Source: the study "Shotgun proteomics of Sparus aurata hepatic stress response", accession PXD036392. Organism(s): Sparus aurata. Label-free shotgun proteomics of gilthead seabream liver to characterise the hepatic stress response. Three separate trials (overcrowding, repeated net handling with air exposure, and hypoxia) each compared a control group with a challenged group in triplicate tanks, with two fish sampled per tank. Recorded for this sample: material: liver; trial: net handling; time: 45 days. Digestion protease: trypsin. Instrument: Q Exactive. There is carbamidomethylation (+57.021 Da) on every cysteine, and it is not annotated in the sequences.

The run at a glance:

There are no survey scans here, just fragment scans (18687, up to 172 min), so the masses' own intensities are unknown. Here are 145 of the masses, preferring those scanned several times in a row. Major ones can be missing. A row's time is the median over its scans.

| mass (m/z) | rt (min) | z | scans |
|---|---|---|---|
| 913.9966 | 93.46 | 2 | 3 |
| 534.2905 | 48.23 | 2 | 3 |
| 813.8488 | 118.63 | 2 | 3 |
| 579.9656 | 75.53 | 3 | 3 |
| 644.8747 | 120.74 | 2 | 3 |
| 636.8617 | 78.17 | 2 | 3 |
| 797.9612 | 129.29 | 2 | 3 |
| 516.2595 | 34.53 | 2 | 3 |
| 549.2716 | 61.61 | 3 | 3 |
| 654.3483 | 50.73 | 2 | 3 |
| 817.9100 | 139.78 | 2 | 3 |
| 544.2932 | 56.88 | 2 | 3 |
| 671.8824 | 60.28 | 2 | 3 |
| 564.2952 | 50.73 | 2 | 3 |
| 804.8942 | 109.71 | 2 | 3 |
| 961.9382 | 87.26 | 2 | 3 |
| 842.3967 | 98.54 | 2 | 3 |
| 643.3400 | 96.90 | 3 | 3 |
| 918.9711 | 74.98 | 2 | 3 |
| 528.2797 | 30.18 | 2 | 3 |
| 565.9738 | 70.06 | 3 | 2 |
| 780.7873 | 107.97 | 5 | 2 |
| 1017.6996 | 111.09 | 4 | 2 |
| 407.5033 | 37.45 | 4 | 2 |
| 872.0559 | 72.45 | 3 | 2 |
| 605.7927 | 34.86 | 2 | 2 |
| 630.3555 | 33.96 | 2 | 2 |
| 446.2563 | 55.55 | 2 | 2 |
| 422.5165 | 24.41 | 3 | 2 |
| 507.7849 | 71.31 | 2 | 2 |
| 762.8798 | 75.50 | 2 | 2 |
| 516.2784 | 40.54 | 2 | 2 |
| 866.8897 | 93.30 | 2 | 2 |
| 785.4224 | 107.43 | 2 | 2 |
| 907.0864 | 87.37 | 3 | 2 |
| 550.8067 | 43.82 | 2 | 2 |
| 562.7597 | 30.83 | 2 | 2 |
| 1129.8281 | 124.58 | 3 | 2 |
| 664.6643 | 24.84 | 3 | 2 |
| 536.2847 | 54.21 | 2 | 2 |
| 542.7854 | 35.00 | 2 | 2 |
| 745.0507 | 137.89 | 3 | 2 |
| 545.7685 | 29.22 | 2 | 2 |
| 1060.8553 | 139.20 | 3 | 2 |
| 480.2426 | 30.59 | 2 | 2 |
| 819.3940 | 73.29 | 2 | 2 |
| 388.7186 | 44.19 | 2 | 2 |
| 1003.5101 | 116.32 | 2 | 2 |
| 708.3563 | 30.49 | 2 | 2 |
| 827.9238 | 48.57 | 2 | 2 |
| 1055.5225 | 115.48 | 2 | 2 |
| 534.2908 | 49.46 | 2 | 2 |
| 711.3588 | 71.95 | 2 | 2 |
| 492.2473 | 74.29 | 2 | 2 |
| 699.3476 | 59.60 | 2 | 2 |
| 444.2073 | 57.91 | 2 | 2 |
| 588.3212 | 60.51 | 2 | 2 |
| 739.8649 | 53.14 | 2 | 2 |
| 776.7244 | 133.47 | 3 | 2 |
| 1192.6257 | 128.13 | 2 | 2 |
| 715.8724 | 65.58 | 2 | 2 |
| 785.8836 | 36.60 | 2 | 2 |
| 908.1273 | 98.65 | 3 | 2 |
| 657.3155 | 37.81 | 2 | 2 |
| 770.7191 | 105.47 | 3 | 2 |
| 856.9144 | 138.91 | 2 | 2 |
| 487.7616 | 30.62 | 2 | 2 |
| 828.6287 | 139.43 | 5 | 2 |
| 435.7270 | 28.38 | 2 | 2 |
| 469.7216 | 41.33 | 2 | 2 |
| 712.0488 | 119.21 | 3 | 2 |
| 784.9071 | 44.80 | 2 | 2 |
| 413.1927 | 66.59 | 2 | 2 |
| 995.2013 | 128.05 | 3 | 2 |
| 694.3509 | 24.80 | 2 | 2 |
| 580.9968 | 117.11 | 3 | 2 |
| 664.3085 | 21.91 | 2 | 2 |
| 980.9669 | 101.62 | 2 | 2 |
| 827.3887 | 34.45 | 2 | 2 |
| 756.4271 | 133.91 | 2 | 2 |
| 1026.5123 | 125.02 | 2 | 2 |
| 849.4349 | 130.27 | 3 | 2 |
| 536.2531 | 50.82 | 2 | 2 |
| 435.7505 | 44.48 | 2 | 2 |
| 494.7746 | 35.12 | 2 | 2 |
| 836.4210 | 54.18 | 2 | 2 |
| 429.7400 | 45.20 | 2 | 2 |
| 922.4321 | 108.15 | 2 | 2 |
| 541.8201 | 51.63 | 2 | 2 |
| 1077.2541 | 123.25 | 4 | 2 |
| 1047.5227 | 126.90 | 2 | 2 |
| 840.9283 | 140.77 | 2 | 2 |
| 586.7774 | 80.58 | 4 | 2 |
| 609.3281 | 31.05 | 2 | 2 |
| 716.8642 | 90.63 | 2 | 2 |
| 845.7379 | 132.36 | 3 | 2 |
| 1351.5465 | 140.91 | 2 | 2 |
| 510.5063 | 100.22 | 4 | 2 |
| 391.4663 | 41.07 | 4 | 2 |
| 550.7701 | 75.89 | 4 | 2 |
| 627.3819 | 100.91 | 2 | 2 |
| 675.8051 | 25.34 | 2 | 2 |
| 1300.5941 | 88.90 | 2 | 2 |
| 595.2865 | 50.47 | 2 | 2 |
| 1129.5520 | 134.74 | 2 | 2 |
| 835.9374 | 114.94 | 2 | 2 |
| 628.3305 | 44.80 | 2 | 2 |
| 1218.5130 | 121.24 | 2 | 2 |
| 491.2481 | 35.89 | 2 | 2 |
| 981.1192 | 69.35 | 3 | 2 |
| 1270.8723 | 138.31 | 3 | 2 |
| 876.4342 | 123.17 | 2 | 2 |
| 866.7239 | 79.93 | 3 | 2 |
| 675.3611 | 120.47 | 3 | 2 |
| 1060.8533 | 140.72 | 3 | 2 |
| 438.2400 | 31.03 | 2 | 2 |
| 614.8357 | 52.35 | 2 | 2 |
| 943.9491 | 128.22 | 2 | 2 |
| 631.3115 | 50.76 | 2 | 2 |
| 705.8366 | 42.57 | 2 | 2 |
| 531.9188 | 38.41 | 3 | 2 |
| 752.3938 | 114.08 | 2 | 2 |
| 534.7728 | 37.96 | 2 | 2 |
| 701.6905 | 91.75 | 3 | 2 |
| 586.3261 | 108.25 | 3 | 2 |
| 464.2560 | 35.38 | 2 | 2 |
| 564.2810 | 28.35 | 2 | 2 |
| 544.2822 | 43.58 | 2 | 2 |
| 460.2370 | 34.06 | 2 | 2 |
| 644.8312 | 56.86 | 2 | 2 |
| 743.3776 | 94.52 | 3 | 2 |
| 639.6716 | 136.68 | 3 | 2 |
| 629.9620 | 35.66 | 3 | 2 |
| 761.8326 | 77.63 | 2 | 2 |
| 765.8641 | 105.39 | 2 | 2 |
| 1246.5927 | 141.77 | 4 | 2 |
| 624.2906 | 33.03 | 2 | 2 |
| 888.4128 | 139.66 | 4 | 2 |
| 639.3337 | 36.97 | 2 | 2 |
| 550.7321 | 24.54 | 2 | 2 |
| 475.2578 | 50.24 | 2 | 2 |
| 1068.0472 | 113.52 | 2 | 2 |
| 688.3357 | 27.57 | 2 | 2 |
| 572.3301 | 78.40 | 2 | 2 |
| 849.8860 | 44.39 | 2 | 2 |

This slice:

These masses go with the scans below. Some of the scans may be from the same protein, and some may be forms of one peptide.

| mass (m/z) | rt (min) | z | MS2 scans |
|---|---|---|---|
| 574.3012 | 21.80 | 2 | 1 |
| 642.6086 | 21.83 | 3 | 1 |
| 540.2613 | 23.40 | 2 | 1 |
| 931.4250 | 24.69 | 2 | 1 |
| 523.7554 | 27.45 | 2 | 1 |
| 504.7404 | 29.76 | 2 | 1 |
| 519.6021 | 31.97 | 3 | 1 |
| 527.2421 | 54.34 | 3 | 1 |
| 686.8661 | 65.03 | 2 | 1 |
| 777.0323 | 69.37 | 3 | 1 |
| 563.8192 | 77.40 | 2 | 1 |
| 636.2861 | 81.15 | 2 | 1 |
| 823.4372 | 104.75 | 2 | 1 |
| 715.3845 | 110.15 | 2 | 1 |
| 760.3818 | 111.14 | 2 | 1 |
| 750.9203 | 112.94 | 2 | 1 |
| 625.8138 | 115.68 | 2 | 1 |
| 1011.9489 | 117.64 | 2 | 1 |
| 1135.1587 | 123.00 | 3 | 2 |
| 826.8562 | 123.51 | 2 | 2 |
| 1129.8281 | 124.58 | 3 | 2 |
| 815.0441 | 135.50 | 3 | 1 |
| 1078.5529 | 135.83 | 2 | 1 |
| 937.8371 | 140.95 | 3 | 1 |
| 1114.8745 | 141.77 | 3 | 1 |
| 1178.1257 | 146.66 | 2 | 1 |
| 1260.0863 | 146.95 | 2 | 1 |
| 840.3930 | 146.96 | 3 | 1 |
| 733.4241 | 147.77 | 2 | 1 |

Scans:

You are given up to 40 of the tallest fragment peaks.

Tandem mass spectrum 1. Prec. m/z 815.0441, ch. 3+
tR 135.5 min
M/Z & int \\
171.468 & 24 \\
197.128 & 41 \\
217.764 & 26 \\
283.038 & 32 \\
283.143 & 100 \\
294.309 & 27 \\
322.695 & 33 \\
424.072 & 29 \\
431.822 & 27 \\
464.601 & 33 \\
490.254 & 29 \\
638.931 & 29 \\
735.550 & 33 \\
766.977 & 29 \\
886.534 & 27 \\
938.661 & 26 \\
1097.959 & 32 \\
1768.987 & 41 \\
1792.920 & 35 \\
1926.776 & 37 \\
Marked peaks: no assignments
Putative IDs: unknown

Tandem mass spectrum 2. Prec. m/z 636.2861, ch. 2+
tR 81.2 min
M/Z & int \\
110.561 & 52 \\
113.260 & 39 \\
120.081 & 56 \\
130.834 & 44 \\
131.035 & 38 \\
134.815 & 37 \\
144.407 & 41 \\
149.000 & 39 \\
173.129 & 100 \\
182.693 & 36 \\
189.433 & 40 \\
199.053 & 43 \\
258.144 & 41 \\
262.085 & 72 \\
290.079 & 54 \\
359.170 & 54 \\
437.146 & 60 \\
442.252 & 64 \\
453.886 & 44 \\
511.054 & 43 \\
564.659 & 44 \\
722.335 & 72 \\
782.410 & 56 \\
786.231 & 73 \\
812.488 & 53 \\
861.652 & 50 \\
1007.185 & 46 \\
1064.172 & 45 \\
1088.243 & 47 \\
Marked peaks:
  120.081 Imm-F
  262.085 a2
  290.079 b2
  437.146 b3
  722.335 y6
Putative IDs:
#1 CEFIMEVTDK | 90%
From: UTP--glucose-1-phosphate uridylyltransferase (UGP2, A0A671WT44)

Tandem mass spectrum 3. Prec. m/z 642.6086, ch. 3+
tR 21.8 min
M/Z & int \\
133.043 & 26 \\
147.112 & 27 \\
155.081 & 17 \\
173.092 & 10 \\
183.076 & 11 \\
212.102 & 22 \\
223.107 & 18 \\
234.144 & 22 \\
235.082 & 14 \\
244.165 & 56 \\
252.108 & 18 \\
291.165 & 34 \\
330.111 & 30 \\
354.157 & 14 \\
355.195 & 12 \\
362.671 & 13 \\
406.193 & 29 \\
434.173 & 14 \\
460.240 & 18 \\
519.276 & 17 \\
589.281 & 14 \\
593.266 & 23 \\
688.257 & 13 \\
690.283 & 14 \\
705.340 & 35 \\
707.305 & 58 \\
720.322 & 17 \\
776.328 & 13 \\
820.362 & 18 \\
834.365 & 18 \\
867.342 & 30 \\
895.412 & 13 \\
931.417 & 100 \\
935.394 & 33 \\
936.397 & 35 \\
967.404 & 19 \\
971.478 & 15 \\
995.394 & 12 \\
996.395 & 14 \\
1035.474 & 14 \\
Marked peaks:
  133.043 Imm-C(cam)
  147.112 y1
  212.102 internal PN
  223.107 a2
  244.165 y2
  354.157 b6 2+
  355.195 y3-H2O
  434.173 b7 2+
  460.240 y4
  589.281 y5
  593.266 b5
  688.257 internal PNMESE
  690.283 b6-NH3
  707.305 b6
  720.322 y6
  834.365 y7
  867.342 b7
  931.417 y8
  967.404 a8
  995.394 b8
  996.395 b8 isotope
Putative IDs:
#1 SYRGENCQPNMESEPK | 99%
From: Glutamine-dependent NAD(+) synthetase (NADSYN1, A0A671VNP4)

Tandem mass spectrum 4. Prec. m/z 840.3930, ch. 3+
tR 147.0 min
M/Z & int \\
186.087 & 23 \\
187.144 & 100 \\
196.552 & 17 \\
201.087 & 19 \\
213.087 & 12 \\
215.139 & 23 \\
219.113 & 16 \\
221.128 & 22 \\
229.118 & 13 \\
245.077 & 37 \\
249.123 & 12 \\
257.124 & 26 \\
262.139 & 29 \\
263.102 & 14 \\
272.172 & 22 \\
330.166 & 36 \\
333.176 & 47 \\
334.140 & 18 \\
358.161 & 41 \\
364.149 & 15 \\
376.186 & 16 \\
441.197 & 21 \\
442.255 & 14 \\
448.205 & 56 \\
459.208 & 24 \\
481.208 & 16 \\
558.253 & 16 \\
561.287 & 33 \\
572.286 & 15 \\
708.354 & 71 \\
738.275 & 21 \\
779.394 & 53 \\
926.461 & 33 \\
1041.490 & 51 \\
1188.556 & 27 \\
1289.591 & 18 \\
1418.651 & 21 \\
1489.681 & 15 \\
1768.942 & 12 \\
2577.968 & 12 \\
Marked peaks:
  186.087 internal GQ
  187.144 a2
  201.087 internal AE
  215.139 b2
  219.113 internal FA
  221.128 internal TF-CO
  229.118 internal LD
  245.077 internal DE
  249.123 internal TF
  257.124 internal AGQ
  262.139 y2
  263.102 internal FD
  330.166 b3
  333.176 y3
  334.140 internal DFA
  358.161 internal LDE
  364.149 internal TFD
  376.186 internal FID
  441.197 b4-H2O
  448.205 y4
  459.208 b4
  481.208 internal FDFA
  561.287 y5
  572.286 b5
  708.354 y6
  779.394 y7
  926.461 y8
  1041.490 y9
  1188.556 y10
  1289.591 y11
  1418.651 y12
  1489.681 y13
Putative IDs:
#1 TLDELMAAGQAETFDFAFIDADK | 99%
From: Catechol-O-methyltransferase domain containing 1 (COMTD1, A0A671WL19)

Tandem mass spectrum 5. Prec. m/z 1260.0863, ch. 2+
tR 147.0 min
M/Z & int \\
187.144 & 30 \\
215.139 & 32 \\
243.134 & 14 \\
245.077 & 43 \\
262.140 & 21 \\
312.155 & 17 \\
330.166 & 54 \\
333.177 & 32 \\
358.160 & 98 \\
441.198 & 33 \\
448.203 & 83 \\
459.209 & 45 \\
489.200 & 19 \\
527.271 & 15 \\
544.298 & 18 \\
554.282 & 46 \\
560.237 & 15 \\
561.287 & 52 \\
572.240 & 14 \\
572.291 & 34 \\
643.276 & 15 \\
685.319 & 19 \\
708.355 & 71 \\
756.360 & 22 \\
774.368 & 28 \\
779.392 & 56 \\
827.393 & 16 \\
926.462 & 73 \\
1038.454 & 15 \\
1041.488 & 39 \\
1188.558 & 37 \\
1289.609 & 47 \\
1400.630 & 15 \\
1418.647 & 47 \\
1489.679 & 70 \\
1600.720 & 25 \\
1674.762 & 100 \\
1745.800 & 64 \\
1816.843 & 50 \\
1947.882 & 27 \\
The same neutral mass as scan 4, at another charge and at about the same time. The peaks in common include that scan's y6, y7, y8, y9, y10, y11, y12 and y13.
Marked peaks:
  187.144 a2
  215.139 b2
  243.134 internal EL
  245.077 internal DE
  262.140 y2
  312.155 b3-H2O
  330.166 b3
  333.177 y3
  358.160 internal LDE
  441.198 b4-H2O
  448.203 y4
  459.209 b4
  489.200 internal DELM
  544.298 a5
  554.282 b5-H2O
  561.287 y5
  572.291 b5
  685.319 b6-H2O
  708.355 y6
  756.360 b7-H2O
  774.368 b7
  779.392 y7
  827.393 b8-H2O
  926.462 y8
  1041.488 y9
  1188.558 y10
  1289.609 y11
  1400.630 y12-H2O
  1418.647 y12
  1489.679 y13
  1600.720 y14-NH3
  1674.762 y15
  1745.800 y16
  1816.843 y17
  1947.882 y18
Putative IDs:
#1 TLDELMAAGQAETFDFAFIDADK | 99%
From: Catechol-O-methyltransferase domain containing 1 (COMTD1, A0A671WL19)

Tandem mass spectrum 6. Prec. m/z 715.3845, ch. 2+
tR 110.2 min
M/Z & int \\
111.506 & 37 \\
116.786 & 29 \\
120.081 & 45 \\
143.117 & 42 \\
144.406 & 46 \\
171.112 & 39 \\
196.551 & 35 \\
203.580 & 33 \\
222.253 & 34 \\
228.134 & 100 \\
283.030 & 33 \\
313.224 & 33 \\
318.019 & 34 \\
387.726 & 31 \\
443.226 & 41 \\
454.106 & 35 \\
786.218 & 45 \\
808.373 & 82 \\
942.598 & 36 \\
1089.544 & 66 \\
Marked peaks:
  120.081 Imm-F
  143.117 a2
  171.112 b2
  228.134 b3
  808.373 y7
  1089.544 y10
Putative IDs:
#1 AVGIPAIGFSPMNR | 90%
From: N-acyl-aliphatic-L-amino acid amidohydrolase (ACY1, A0A671YCV1)

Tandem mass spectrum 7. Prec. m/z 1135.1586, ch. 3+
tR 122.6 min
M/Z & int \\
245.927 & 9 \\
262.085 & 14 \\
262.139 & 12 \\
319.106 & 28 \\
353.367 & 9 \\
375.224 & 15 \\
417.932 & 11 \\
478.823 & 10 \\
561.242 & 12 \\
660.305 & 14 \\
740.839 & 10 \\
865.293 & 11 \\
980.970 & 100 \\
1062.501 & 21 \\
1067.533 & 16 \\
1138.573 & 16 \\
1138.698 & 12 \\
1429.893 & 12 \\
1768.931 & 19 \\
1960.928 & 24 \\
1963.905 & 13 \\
Marked peaks:
  262.085 b2
  262.139 y2
  319.106 b3
  375.224 y3
  561.242 internal PPGHGD
  980.970 y19 2+
  1062.501 y20 2+
  1067.533 y10
  1138.573 y11
  1960.928 y19
Putative IDs:
#1 NM[+15.9949]GMSGENADAWYPPGHGDVYASFSNSGLLDK | 85%
From: UTP--glucose-1-phosphate uridylyltransferase (UGP2, A0A671WT44)

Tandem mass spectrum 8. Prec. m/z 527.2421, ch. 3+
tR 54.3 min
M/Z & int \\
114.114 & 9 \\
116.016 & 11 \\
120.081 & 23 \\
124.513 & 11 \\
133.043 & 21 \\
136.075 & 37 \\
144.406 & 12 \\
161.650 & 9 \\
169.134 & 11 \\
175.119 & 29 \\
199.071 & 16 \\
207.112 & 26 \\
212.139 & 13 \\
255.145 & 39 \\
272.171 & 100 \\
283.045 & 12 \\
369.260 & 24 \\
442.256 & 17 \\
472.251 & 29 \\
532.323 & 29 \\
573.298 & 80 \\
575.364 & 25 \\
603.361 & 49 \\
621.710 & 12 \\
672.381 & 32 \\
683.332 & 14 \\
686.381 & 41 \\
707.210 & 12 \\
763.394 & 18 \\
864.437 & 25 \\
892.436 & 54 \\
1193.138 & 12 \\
Marked peaks: no assignments
Putative IDs: unassigned

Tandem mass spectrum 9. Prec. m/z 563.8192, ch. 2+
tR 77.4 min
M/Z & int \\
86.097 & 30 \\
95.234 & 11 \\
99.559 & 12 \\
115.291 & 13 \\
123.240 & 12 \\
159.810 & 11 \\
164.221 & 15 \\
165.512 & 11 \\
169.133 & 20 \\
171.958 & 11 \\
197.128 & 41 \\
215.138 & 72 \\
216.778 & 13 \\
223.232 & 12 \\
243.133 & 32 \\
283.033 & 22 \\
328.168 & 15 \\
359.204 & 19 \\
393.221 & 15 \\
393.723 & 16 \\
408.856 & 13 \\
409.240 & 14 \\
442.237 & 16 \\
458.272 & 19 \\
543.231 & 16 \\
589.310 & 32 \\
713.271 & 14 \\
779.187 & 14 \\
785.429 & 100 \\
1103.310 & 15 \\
Marked peaks:
  86.097 Imm-L/I
  169.133 internal VP-CO
  197.128 internal VP
  215.138 a2
  243.133 b2
  328.168 internal PVM
  359.204 y3
  393.221 y7 2+
  458.272 y4
  589.310 y5
  785.429 y7
Putative IDs:
#1 EIVPVMVPSR | 99%
From: Acetyl-CoA acetyltransferase 2 (ACAT2, A0A671V261)

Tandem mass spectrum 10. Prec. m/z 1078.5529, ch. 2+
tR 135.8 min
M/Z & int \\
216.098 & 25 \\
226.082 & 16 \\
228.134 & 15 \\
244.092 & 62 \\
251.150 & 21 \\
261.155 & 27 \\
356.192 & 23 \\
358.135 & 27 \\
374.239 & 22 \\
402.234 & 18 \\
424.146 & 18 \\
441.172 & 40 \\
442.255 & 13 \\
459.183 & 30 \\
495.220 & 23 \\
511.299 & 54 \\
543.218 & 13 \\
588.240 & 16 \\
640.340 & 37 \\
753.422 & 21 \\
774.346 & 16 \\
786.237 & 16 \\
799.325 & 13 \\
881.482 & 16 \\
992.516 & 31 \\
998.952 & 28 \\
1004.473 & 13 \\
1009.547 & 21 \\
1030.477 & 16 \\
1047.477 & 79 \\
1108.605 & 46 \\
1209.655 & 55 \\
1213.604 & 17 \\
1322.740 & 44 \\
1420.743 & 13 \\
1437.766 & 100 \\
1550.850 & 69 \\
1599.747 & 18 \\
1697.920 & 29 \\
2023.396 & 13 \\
Marked peaks:
  216.098 a2
  226.082 b2-H2O
  228.134 internal VQ
  244.092 b2
  251.150 internal HL
  261.155 y2
  356.192 internal VQQ
  358.135 b3
  374.239 y3
  441.172 b4-H2O
  459.183 b4
  511.299 y4
  588.240 b5-H2O
  640.340 y5
  753.422 y6
  881.482 y7
  992.516 y8-NH3
  1009.547 y8
  1030.477 b9-H2O
  1108.605 y9
  1209.655 y10
  1322.740 y11
  1420.743 y12-NH3
  1437.766 y12
  1550.850 y13
  1697.920 y14
Putative IDs:
#1 NENTFLDLTVQQIEHLNK | 99%
From: UTP--glucose-1-phosphate uridylyltransferase (UGP2, A0A671WT44)

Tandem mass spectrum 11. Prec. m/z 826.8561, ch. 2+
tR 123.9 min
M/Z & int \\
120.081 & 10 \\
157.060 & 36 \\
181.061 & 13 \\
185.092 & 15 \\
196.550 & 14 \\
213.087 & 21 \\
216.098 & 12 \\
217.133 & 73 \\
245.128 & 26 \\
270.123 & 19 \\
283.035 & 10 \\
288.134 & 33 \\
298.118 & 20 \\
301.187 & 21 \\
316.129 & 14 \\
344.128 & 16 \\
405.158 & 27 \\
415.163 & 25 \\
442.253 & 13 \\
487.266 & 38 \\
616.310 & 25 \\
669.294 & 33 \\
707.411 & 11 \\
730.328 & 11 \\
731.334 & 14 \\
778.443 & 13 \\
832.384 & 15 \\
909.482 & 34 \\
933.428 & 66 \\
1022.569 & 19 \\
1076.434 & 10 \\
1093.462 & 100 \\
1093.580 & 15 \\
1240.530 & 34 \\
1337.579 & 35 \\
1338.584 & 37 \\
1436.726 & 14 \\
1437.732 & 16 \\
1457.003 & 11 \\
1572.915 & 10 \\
Marked peaks:
  120.081 Imm-F
  217.133 internal PF-CO
  245.128 internal PF
  288.134 a2
  298.118 b2-H2O
  301.187 y3
  316.129 b2
  405.158 internal PFC
  487.266 y4
  616.310 y5
  669.294 y11 2+
  731.334 y6
  832.384 y7
  933.428 y8
  1076.434 y9-NH3
  1093.462 y9
  1240.530 y10
  1337.579 y11
  1338.584 y11 isotope
Putative IDs:
#1 EWPFCTTDEWGPK | 99%
From: Fibrinogen alpha chain (fga, A0A671UFZ0)

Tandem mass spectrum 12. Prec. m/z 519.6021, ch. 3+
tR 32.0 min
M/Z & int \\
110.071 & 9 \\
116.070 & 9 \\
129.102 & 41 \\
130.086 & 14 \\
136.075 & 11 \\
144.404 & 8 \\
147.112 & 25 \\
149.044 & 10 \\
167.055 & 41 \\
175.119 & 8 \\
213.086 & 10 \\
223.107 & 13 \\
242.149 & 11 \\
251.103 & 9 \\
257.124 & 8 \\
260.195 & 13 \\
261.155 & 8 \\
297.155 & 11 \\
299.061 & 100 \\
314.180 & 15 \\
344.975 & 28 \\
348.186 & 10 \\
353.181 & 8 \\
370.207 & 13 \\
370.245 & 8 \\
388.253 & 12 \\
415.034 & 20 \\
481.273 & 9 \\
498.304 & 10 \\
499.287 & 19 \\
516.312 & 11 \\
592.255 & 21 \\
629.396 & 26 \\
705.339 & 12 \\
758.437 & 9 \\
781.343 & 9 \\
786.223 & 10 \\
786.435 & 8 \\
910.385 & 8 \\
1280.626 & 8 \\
Marked peaks:
  129.102 y1-H2O
  130.086 y1-NH3
  147.112 y1
  260.195 y2
  297.155 b3-NH3
  314.180 b3
  370.207 internal LQQ
  370.245 y3-H2O
  388.253 y3
  498.304 y4-H2O
  499.287 y4-NH3
  516.312 y4
  629.396 y5
  758.437 y6
  781.343 b8-H2O
  910.385 b9-H2O
Putative IDs:
#1 KANPDDGTELQQLK | 99%
From: Solute carrier family 2 member 2 (SLC2A2, A0A671YTL9)

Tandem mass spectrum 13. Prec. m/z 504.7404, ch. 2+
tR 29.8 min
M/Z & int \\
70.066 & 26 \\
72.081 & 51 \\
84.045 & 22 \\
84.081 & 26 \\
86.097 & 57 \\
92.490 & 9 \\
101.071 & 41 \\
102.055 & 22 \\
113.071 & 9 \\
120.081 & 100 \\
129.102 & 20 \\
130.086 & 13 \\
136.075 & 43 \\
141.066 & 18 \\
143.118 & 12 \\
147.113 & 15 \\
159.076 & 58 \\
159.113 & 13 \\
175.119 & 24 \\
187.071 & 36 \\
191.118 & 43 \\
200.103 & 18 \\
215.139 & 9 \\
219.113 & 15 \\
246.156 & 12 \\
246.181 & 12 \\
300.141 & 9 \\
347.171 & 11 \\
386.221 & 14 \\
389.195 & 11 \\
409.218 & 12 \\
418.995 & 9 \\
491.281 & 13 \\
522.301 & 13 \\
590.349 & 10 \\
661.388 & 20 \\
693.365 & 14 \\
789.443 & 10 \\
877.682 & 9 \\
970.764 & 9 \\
Marked peaks:
  84.045 Imm-E-H2O
  86.097 Imm-L/I
  102.055 Imm-E
  136.075 Imm-Y
  159.076 a2
  175.119 y1
  187.071 b2
  246.156 y2
  409.218 y3
  522.301 y4
  693.365 y6
Putative IDs:
#1 DAEGNIYAR | 99%
From: N-acyl-aliphatic-L-amino acid amidohydrolase (ACY1, A0A671YCV1)

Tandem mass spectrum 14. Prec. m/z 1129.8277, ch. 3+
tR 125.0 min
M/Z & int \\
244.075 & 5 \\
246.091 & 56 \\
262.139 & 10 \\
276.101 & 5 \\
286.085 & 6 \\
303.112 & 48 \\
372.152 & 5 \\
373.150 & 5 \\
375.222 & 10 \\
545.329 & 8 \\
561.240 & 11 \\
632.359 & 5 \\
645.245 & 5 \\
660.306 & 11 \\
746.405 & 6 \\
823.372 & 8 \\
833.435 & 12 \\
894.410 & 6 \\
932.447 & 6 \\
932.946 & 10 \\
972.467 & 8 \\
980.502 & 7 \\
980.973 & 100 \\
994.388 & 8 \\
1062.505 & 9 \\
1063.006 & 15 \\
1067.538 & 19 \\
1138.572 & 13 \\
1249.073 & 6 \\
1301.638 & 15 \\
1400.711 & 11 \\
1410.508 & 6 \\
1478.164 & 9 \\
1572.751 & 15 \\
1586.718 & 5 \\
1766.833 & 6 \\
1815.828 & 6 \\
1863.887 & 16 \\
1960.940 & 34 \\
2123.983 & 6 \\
Relative to scan 7, the neutral mass is about 15.99 Da lighter. Shared peaks include scan 7's y2, y3, y10, y11, y19, y19 2+ and y20 2+. Shifted by that mass: that scan's b2 to 246.091, b3 to 303.112.
Marked peaks:
  246.091 b2
  262.139 y2
  276.101 internal GMS
  286.085 b3-NH3
  303.112 b3
  372.152 internal GENA
  373.150 internal DAW
  375.222 y3
  545.329 y5
  561.240 internal PPGHGD
  632.359 y6
  746.405 y7
  833.435 y8
  932.447 y18 2+
  932.946 y18 2+ isotope
  972.467 y19-NH3 2+
  980.502 y9
  980.973 y19 2+
  994.388 b19 2+
  1062.505 y20 2+
  1063.006 y20 2+ isotope
  1067.538 y10
  1138.572 y11
  1301.638 y12
  1400.711 y13
  1410.508 b13-NH3
  1572.751 y15
  1766.833 y17
  1863.887 y18
  1960.940 y19
Putative IDs:
#1 NMGMSGENADAWYPPGHGDVYASFSNSGLLDK | 99%
From: UTP--glucose-1-phosphate uridylyltransferase (UGP2, A0A671WT44)

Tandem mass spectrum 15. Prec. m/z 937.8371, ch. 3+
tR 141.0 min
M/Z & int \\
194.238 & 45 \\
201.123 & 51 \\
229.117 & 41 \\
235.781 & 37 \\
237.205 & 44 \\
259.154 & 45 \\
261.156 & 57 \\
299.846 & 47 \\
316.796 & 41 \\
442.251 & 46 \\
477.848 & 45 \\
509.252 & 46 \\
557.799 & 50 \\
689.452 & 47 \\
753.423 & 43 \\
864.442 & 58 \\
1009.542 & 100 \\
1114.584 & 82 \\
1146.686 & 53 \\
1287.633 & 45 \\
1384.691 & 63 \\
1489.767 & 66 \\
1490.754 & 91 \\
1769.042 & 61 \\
Against scan 10, the neutral mass is about 655.40 Da heavier. Recurring here: that scan's y2, y6 and y8. Moved by the same mass: that scan's b4 to 1114.584 (b10 here).
Marked peaks:
  201.123 b2
  261.156 y2
  557.799 b10 2+
  753.423 y6
  1009.542 y8
  1114.584 b10
  1489.767 b13
Putative IDs:
#1 SLISVRNENTFLDLTVQQIEHLNK | 90%
From: UTP--glucose-1-phosphate uridylyltransferase (UGP2, A0A671WT44)

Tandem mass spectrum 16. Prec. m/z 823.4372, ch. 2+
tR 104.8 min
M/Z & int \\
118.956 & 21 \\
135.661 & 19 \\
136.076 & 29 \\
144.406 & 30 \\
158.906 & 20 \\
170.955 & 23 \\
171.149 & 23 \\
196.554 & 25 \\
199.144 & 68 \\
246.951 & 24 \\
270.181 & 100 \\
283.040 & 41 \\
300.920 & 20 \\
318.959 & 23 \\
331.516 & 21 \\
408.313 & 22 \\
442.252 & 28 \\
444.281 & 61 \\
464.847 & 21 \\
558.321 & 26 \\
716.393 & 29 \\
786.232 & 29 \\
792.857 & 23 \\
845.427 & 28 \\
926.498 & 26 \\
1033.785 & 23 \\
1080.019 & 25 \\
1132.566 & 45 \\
Marked peaks:
  171.149 a2
  199.144 b2
  270.181 b3
  444.281 y4
  558.321 y5
  716.393 y7
  845.427 y8
  1132.566 y10
Putative IDs:
#1 VVAIMTWEGTNPSLK | 99%
From: N-acyl-aliphatic-L-amino acid amidohydrolase (ACY1, A0A671YCV1)

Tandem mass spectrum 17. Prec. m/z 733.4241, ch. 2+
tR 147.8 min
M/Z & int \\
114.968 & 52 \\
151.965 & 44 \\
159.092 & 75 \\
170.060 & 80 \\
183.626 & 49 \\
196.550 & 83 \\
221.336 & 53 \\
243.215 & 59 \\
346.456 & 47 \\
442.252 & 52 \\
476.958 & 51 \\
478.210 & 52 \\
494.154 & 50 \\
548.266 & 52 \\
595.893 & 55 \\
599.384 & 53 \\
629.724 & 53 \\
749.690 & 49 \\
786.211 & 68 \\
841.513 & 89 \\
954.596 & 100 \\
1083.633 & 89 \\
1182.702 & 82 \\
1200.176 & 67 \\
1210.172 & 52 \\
Marked peaks:
  159.092 Imm-W
  599.384 y5
  841.513 y7
  954.596 y8
  1083.633 y9
  1182.702 y10
Putative IDs:
#1 WPVELLETLLPR | 90%
From: Alpha-1,4 glucan phosphorylase (PYGL, A0A671WEA0)

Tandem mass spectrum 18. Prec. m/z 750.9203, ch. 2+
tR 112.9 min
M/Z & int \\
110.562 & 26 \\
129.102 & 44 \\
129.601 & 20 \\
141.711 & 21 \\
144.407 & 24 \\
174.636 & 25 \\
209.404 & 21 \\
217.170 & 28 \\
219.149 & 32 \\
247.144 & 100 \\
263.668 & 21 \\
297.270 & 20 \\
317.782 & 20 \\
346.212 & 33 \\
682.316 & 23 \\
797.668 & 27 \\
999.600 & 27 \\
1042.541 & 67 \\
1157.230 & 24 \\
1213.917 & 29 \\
Marked peaks:
  219.149 a2
  247.144 b2
  346.212 b3
  1042.541 y8
Putative IDs:
#1 VFVIPCIQQIQR | 90%
From: Flotillin (FLOT1, A0A671YMW0)

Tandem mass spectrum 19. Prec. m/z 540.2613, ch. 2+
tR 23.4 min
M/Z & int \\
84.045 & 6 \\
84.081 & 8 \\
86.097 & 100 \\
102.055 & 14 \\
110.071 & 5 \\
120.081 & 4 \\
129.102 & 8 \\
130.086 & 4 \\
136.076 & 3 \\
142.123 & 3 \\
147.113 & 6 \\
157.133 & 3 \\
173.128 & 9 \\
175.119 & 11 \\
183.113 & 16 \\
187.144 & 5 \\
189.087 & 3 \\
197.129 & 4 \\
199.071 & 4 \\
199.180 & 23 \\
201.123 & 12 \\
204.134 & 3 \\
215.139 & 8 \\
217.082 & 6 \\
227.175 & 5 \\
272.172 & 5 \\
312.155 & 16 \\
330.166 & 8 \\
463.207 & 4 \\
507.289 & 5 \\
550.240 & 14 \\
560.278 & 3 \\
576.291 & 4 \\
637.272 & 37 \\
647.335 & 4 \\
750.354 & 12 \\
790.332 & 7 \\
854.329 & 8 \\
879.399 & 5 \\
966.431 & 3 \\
Marked peaks:
  84.045 Imm-E-H2O
  86.097 Imm-L/I
  102.055 Imm-E
  173.128 a2
  175.119 y1
  183.113 b2-H2O
  189.087 internal SE-CO
  199.071 internal SE-H2O
  201.123 b2
  217.082 internal SE
  312.155 b3-H2O
  330.166 b3
  550.240 y5
  637.272 y6
  750.354 y7
  879.399 y8
  966.431 y9
Putative IDs:
#1 LSEISGCSAR | 99%
From: Myeloid-specific peroxidase (mpx, A0A671YI18)

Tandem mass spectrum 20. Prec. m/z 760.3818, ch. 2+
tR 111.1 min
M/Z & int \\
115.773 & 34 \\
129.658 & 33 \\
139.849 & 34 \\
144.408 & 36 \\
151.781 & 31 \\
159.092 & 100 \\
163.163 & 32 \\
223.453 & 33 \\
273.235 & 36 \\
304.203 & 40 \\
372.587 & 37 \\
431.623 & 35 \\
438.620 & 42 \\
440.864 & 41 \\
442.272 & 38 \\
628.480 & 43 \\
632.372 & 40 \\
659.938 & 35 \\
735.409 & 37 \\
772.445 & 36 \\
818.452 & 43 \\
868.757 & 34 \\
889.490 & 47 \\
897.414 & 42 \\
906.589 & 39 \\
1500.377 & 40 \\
Marked peaks:
  159.092 Imm-W
  632.372 y5
  818.452 y6
  889.490 y7
Putative IDs:
#1 LDWDTAWDLTKR | 90%
From: Alpha-1,4 glucan phosphorylase (PYGL, A0A671WEA0)

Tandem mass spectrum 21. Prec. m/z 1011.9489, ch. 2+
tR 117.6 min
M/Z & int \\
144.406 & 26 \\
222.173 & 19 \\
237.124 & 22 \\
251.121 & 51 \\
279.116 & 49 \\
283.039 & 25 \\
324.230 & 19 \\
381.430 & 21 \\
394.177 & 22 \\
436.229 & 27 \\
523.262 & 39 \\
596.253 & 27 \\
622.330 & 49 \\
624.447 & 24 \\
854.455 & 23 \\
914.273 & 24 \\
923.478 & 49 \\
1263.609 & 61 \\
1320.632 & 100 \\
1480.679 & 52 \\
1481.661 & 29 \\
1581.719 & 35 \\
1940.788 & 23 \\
Marked peaks:
  251.121 a2
  279.116 b2
  436.229 y4
  523.262 y5
  622.330 y6
  923.478 y9
  1263.609 y12
  1320.632 y13
  1480.679 y14
  1581.719 y15
Putative IDs:
#1 MFYTCGPNEAMVVSGFGR | 99%
From: Flotillin (FLOT1, A0A671YMW0)

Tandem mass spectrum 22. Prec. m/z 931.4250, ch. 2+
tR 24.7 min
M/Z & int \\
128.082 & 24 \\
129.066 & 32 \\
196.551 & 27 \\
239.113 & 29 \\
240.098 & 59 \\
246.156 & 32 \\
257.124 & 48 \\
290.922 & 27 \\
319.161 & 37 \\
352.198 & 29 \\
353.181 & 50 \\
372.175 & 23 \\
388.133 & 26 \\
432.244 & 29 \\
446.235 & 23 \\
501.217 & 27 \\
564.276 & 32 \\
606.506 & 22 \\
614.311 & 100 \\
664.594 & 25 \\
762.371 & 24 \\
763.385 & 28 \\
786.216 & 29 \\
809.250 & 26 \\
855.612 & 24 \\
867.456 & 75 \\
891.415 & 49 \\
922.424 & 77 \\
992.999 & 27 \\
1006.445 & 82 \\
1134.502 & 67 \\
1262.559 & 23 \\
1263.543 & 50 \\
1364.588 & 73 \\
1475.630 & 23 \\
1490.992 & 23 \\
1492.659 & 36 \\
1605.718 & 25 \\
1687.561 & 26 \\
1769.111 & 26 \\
Marked peaks:
  239.113 b2-H2O
  240.098 b2-NH3
  246.156 y2
  257.124 b2
  352.198 b3-H2O
  353.181 b3-NH3
  446.235 y4
  762.371 y7
  891.415 y8
  922.424 precursor-H2O 2+
  1006.445 y9
  1134.502 y10
  1263.543 y11
  1364.588 y12
  1475.630 y13-NH3
  1492.659 y13
  1605.718 y14
Putative IDs:
#1 QQLQTEQDETSQAEAR | 90%
From: E3 ubiquitin-protein ligase RNF170 (RNF170, A0A671XAS5)

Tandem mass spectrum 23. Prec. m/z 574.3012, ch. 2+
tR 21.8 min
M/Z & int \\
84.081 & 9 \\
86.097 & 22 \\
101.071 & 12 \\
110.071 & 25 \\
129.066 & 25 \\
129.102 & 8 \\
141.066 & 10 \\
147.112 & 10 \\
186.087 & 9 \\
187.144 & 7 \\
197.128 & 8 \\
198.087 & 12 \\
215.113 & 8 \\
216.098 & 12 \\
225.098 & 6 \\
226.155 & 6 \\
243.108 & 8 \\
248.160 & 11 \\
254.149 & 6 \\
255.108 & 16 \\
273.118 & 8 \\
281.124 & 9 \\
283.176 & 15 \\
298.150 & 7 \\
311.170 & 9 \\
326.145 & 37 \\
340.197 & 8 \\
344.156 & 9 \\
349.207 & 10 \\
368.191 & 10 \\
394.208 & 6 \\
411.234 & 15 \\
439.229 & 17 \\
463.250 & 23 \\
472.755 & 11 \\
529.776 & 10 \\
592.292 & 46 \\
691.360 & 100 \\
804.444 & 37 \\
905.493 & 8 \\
Marked peaks:
  84.081 Imm-K-NH3
  86.097 Imm-L/I
  101.071 a2
  129.066 b2
  129.102 y1-H2O
  147.112 y1
  186.087 b3
  198.087 internal NT-H2O
  215.113 a4
  216.098 internal NT
  225.098 b4-H2O
  243.108 b4
  248.160 y2
  273.118 internal GGGT
  326.145 b5-H2O
  344.156 b5
  349.207 y3
  394.208 y7-NH3 2+
  439.229 b6-H2O
  463.250 y4
  472.755 y9-H2O 2+
  529.776 y11-H2O 2+
  592.292 y5
  691.360 y6
  804.444 y7
  905.493 y8
Putative IDs:
#1 AGGGTIVENTTK | 99%
From: N-acetyltaurine hydrolase (PTER, A0A671VWX0)

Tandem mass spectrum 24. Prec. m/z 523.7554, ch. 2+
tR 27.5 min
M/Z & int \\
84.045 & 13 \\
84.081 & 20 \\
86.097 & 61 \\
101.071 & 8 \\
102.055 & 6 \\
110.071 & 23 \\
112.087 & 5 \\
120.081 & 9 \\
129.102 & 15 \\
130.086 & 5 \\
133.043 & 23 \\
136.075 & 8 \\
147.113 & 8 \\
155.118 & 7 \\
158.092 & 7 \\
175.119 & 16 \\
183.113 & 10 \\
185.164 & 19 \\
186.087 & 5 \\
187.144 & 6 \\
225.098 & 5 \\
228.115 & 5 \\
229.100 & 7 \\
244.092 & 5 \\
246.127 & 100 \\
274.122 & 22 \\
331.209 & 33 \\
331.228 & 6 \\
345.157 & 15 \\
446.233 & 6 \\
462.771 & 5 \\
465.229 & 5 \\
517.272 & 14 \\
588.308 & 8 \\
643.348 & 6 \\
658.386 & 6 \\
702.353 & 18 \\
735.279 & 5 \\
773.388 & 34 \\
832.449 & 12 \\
Marked peaks:
  86.097 Imm-L/I
  112.087 Imm-R-NH3
  133.043 a1
  158.092 y1-NH3
  175.119 y1
  186.087 internal AN
  244.092 internal ADG
  246.127 a2
  274.122 b2
  331.209 y3
  345.157 b3
  446.233 y4
  517.272 y5
  588.308 y6
  702.353 y7
  773.388 y8
Putative IDs:
#1 CLANAADGVR | 99%
From: Aminopeptidase like 1 (NPEPL1, A0A671YI76)

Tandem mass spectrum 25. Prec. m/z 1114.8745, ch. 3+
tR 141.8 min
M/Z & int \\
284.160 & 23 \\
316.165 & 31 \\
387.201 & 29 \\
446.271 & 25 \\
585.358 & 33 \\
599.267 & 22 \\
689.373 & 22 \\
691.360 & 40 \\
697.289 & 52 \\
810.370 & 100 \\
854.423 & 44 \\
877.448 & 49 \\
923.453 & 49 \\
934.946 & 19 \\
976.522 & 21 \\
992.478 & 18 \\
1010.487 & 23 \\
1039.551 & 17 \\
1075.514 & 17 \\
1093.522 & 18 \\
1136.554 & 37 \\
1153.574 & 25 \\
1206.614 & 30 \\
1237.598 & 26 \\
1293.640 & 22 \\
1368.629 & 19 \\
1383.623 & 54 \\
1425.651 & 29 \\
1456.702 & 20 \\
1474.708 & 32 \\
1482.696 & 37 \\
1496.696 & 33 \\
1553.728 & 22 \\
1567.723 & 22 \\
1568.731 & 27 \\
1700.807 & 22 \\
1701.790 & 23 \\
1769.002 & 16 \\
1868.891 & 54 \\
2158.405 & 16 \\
Marked peaks:
  316.165 internal PAF
  387.201 internal PAFA
  691.360 y6
  697.289 b7
  810.370 b8
  854.423 y7
  923.453 b9
  934.946 y17 2+
  992.478 b10-H2O
  1010.487 b10
  1093.522 b11-H2O
  1136.554 y10-NH3
  1153.574 y10
  1206.614 b12-H2O
  1293.640 b13-H2O
  1383.623 y12
  1425.651 b27-NH3 2+
  1456.702 b14-H2O
  1474.708 b14
  1482.696 y13
  1553.728 y14
  1700.807 y15
  1868.891 y17
Putative IDs:
#1 SHNTDAALLSTISYPAFAVDDDALYSQTLDK | 90%
From: Phosphorylase b kinase regulatory subunit (PHKB, A0A671TP95)

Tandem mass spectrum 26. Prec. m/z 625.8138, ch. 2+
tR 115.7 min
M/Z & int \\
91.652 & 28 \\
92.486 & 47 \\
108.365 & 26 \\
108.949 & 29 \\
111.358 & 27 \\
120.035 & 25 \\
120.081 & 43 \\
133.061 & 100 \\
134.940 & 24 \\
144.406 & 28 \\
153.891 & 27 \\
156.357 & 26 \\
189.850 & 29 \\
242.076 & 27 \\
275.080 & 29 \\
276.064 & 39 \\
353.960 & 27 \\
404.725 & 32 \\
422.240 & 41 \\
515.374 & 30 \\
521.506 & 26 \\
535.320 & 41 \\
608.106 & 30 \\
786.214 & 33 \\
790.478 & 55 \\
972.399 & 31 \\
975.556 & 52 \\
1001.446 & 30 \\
Marked peaks:
  120.081 Imm-F
  275.080 internal CGG
  276.064 b2
  422.240 y4
  535.320 y5
  790.478 y8
  975.556 y11
Putative IDs:
#1 DCGGAAAILGAFK | 90%
From: Aminopeptidase like 1 (NPEPL1, A0A671YI76)

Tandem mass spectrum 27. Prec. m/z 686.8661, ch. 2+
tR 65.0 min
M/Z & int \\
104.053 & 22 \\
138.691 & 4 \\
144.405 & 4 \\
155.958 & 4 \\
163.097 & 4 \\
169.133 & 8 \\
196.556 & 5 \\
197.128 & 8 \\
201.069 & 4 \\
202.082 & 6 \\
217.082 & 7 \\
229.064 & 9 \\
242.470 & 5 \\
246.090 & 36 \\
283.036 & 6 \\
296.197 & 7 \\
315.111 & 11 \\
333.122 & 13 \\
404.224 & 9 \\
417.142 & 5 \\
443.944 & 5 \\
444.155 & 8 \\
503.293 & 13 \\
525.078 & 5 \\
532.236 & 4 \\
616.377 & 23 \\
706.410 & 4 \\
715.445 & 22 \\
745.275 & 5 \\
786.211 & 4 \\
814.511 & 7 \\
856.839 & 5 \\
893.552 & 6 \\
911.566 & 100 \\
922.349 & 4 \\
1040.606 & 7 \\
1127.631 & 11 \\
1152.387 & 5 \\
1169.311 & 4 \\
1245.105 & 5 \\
Marked peaks:
  104.053 Imm-M
  169.133 internal PV-CO
  197.128 internal PV
  202.082 internal NS
  217.082 internal SE
  229.064 b2-NH3
  246.090 b2
  296.197 internal PVV
  315.111 b3-H2O
  333.122 b3
  404.224 y4
  444.155 b4-H2O
  503.293 y5
  616.377 y6
  715.445 y7
  814.511 y8
  893.552 y9-H2O
  911.566 y9
  1040.606 y10
  1127.631 y11
Putative IDs:
#1 MNSEPVVIVSAAR | 99%
From: Acetyl-CoA acetyltransferase 2 (ACAT2, A0A671V261)

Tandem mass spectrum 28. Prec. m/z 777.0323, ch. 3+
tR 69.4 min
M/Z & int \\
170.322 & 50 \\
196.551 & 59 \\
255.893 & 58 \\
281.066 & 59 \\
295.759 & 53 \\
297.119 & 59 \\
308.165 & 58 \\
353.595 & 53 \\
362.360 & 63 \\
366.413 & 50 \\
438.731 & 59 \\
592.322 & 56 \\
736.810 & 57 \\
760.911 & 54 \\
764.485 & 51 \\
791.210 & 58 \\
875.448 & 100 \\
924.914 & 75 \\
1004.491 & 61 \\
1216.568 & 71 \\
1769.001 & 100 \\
Marked peaks:
  592.322 y5
  875.448 y7
  1004.491 y8
  1216.568 y10
Putative IDs:
#1 AAQGQPDTKDTPDEPWAFQAR | 60%
From: Staphylococcal nuclease domain-containing protein (SND1, A0A671Z3A8), if the peptide is right

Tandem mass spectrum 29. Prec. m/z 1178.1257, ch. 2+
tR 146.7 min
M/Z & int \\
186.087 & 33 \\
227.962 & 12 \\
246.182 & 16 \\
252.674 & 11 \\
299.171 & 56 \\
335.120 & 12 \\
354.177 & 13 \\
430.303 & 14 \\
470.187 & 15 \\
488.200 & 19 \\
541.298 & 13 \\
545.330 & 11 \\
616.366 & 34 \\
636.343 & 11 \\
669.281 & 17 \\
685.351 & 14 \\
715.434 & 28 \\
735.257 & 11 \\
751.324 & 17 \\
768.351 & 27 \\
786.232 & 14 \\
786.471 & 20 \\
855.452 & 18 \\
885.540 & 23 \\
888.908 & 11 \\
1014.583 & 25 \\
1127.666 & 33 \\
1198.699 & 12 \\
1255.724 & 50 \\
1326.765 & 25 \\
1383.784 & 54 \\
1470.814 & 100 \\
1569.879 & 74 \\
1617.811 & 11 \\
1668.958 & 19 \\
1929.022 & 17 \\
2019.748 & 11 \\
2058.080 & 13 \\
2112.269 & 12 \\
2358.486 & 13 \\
Marked peaks:
  186.087 b2
  246.182 y2
  299.171 b3
  430.303 y4
  545.330 y5
  616.366 y6
  669.281 b7-H2O
  715.434 y7
  768.351 b8-H2O
  786.471 y8
  885.540 y9
  1014.583 y10
  1127.666 y11
  1198.699 y12
  1255.724 y13
  1326.765 y14
  1383.784 y15
  1470.814 y16
  1569.879 y17
  1668.958 y18
Putative IDs:
#1 NAIEDGSVVSGAGALEVAVADALVK | 99%
From: Chaperonin containing TCP1, subunit 6A (zeta 1) (CCT6B, A0A671X5C7)

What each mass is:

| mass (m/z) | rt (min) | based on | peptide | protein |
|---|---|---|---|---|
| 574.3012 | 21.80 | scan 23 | AGGGTIVENTTK | PTER |
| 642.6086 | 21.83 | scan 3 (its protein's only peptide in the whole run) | SYRGENCQPNMESEPK | NADSYN1 (rests on one peptide) |
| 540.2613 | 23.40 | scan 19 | LSEISGCSAR | mpx |
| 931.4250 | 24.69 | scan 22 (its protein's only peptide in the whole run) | QQLQTEQDETSQAEAR | RNF170 (rests on one peptide) |
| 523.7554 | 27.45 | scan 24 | CLANAADGVR | NPEPL1 |
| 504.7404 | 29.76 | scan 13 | DAEGNIYAR | ACY1 |
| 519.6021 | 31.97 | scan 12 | KANPDDGTELQQLK | SLC2A2 |
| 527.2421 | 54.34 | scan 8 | unknown | - |
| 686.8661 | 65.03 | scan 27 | MNSEPVVIVSAAR | ACAT2 |
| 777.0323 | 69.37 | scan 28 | AAQGQPDTKDTPDEPWAFQAR (uncertain) | SND1, if the peptide is right |
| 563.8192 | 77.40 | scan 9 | EIVPVMVPSR | ACAT2 |
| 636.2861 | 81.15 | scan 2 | CEFIMEVTDK | UGP2 |
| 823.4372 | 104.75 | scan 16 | VVAIMTWEGTNPSLK | ACY1 |
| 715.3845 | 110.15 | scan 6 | AVGIPAIGFSPMNR | ACY1 |
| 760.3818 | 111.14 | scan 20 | LDWDTAWDLTKR | PYGL |
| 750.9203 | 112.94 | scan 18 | VFVIPCIQQIQR | FLOT1 |
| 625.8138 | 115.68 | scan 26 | DCGGAAAILGAFK | NPEPL1 |
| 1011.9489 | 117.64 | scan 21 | MFYTCGPNEAMVVSGFGR | FLOT1 |
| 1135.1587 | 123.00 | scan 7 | NM[+15.9949]GMSGENADAWYPPGHGDVYASFSNSGLLDK | UGP2 |
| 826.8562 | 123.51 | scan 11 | EWPFCTTDEWGPK | fga |
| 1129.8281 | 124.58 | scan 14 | NMGMSGENADAWYPPGHGDVYASFSNSGLLDK | UGP2 |
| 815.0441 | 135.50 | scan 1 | unknown | - |
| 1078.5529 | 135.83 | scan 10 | NENTFLDLTVQQIEHLNK | UGP2 |
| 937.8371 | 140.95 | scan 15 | SLISVRNENTFLDLTVQQIEHLNK | UGP2 |
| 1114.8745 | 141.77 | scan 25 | SHNTDAALLSTISYPAFAVDDDALYSQTLDK | PHKB |
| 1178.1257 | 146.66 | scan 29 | NAIEDGSVVSGAGALEVAVADALVK | CCT6B |
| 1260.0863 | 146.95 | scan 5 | TLDELMAAGQAETFDFAFIDADK | COMTD1 |
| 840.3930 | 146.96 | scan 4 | TLDELMAAGQAETFDFAFIDADK | COMTD1 |
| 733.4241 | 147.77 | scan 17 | WPVELLETLLPR | PYGL |

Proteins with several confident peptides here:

- Scans 2, 7, 10, 14 and 15: 4 peptides of UTP--glucose-1-phosphate uridylyltransferase (UGP2, A0A671WT44). These scans cover residues 126-149, 205-236 and 274-283 of its 506 residues.
- Scans 6, 13 and 16: 3 peptides of N-acyl-aliphatic-L-amino acid amidohydrolase (ACY1, A0A671YCV1). These scans cover residues 141-155, 183-191 and 436-449 of its 490 residues.
- Scans 9 and 27: 2 peptides of Acetyl-CoA acetyltransferase 2 (ACAT2, A0A671V261). These scans cover residues 5-17 and 203-212 of its 399 residues.
- Scans 17 and 20: 2 peptides of Alpha-1,4 glucan phosphorylase (PYGL, A0A671WEA0). These scans cover residues 358-369 and 386-397 of its 853 residues.
- Scans 18 and 21: 2 peptides of Flotillin (FLOT1, A0A671YMW0). These scans cover residues 1-18 and 29-40 of its 427 residues.
- Scans 24 and 26: 2 peptides of Aminopeptidase like 1 (NPEPL1, A0A671YI76). These scans cover residues 170-179 and 283-295 of its 523 residues.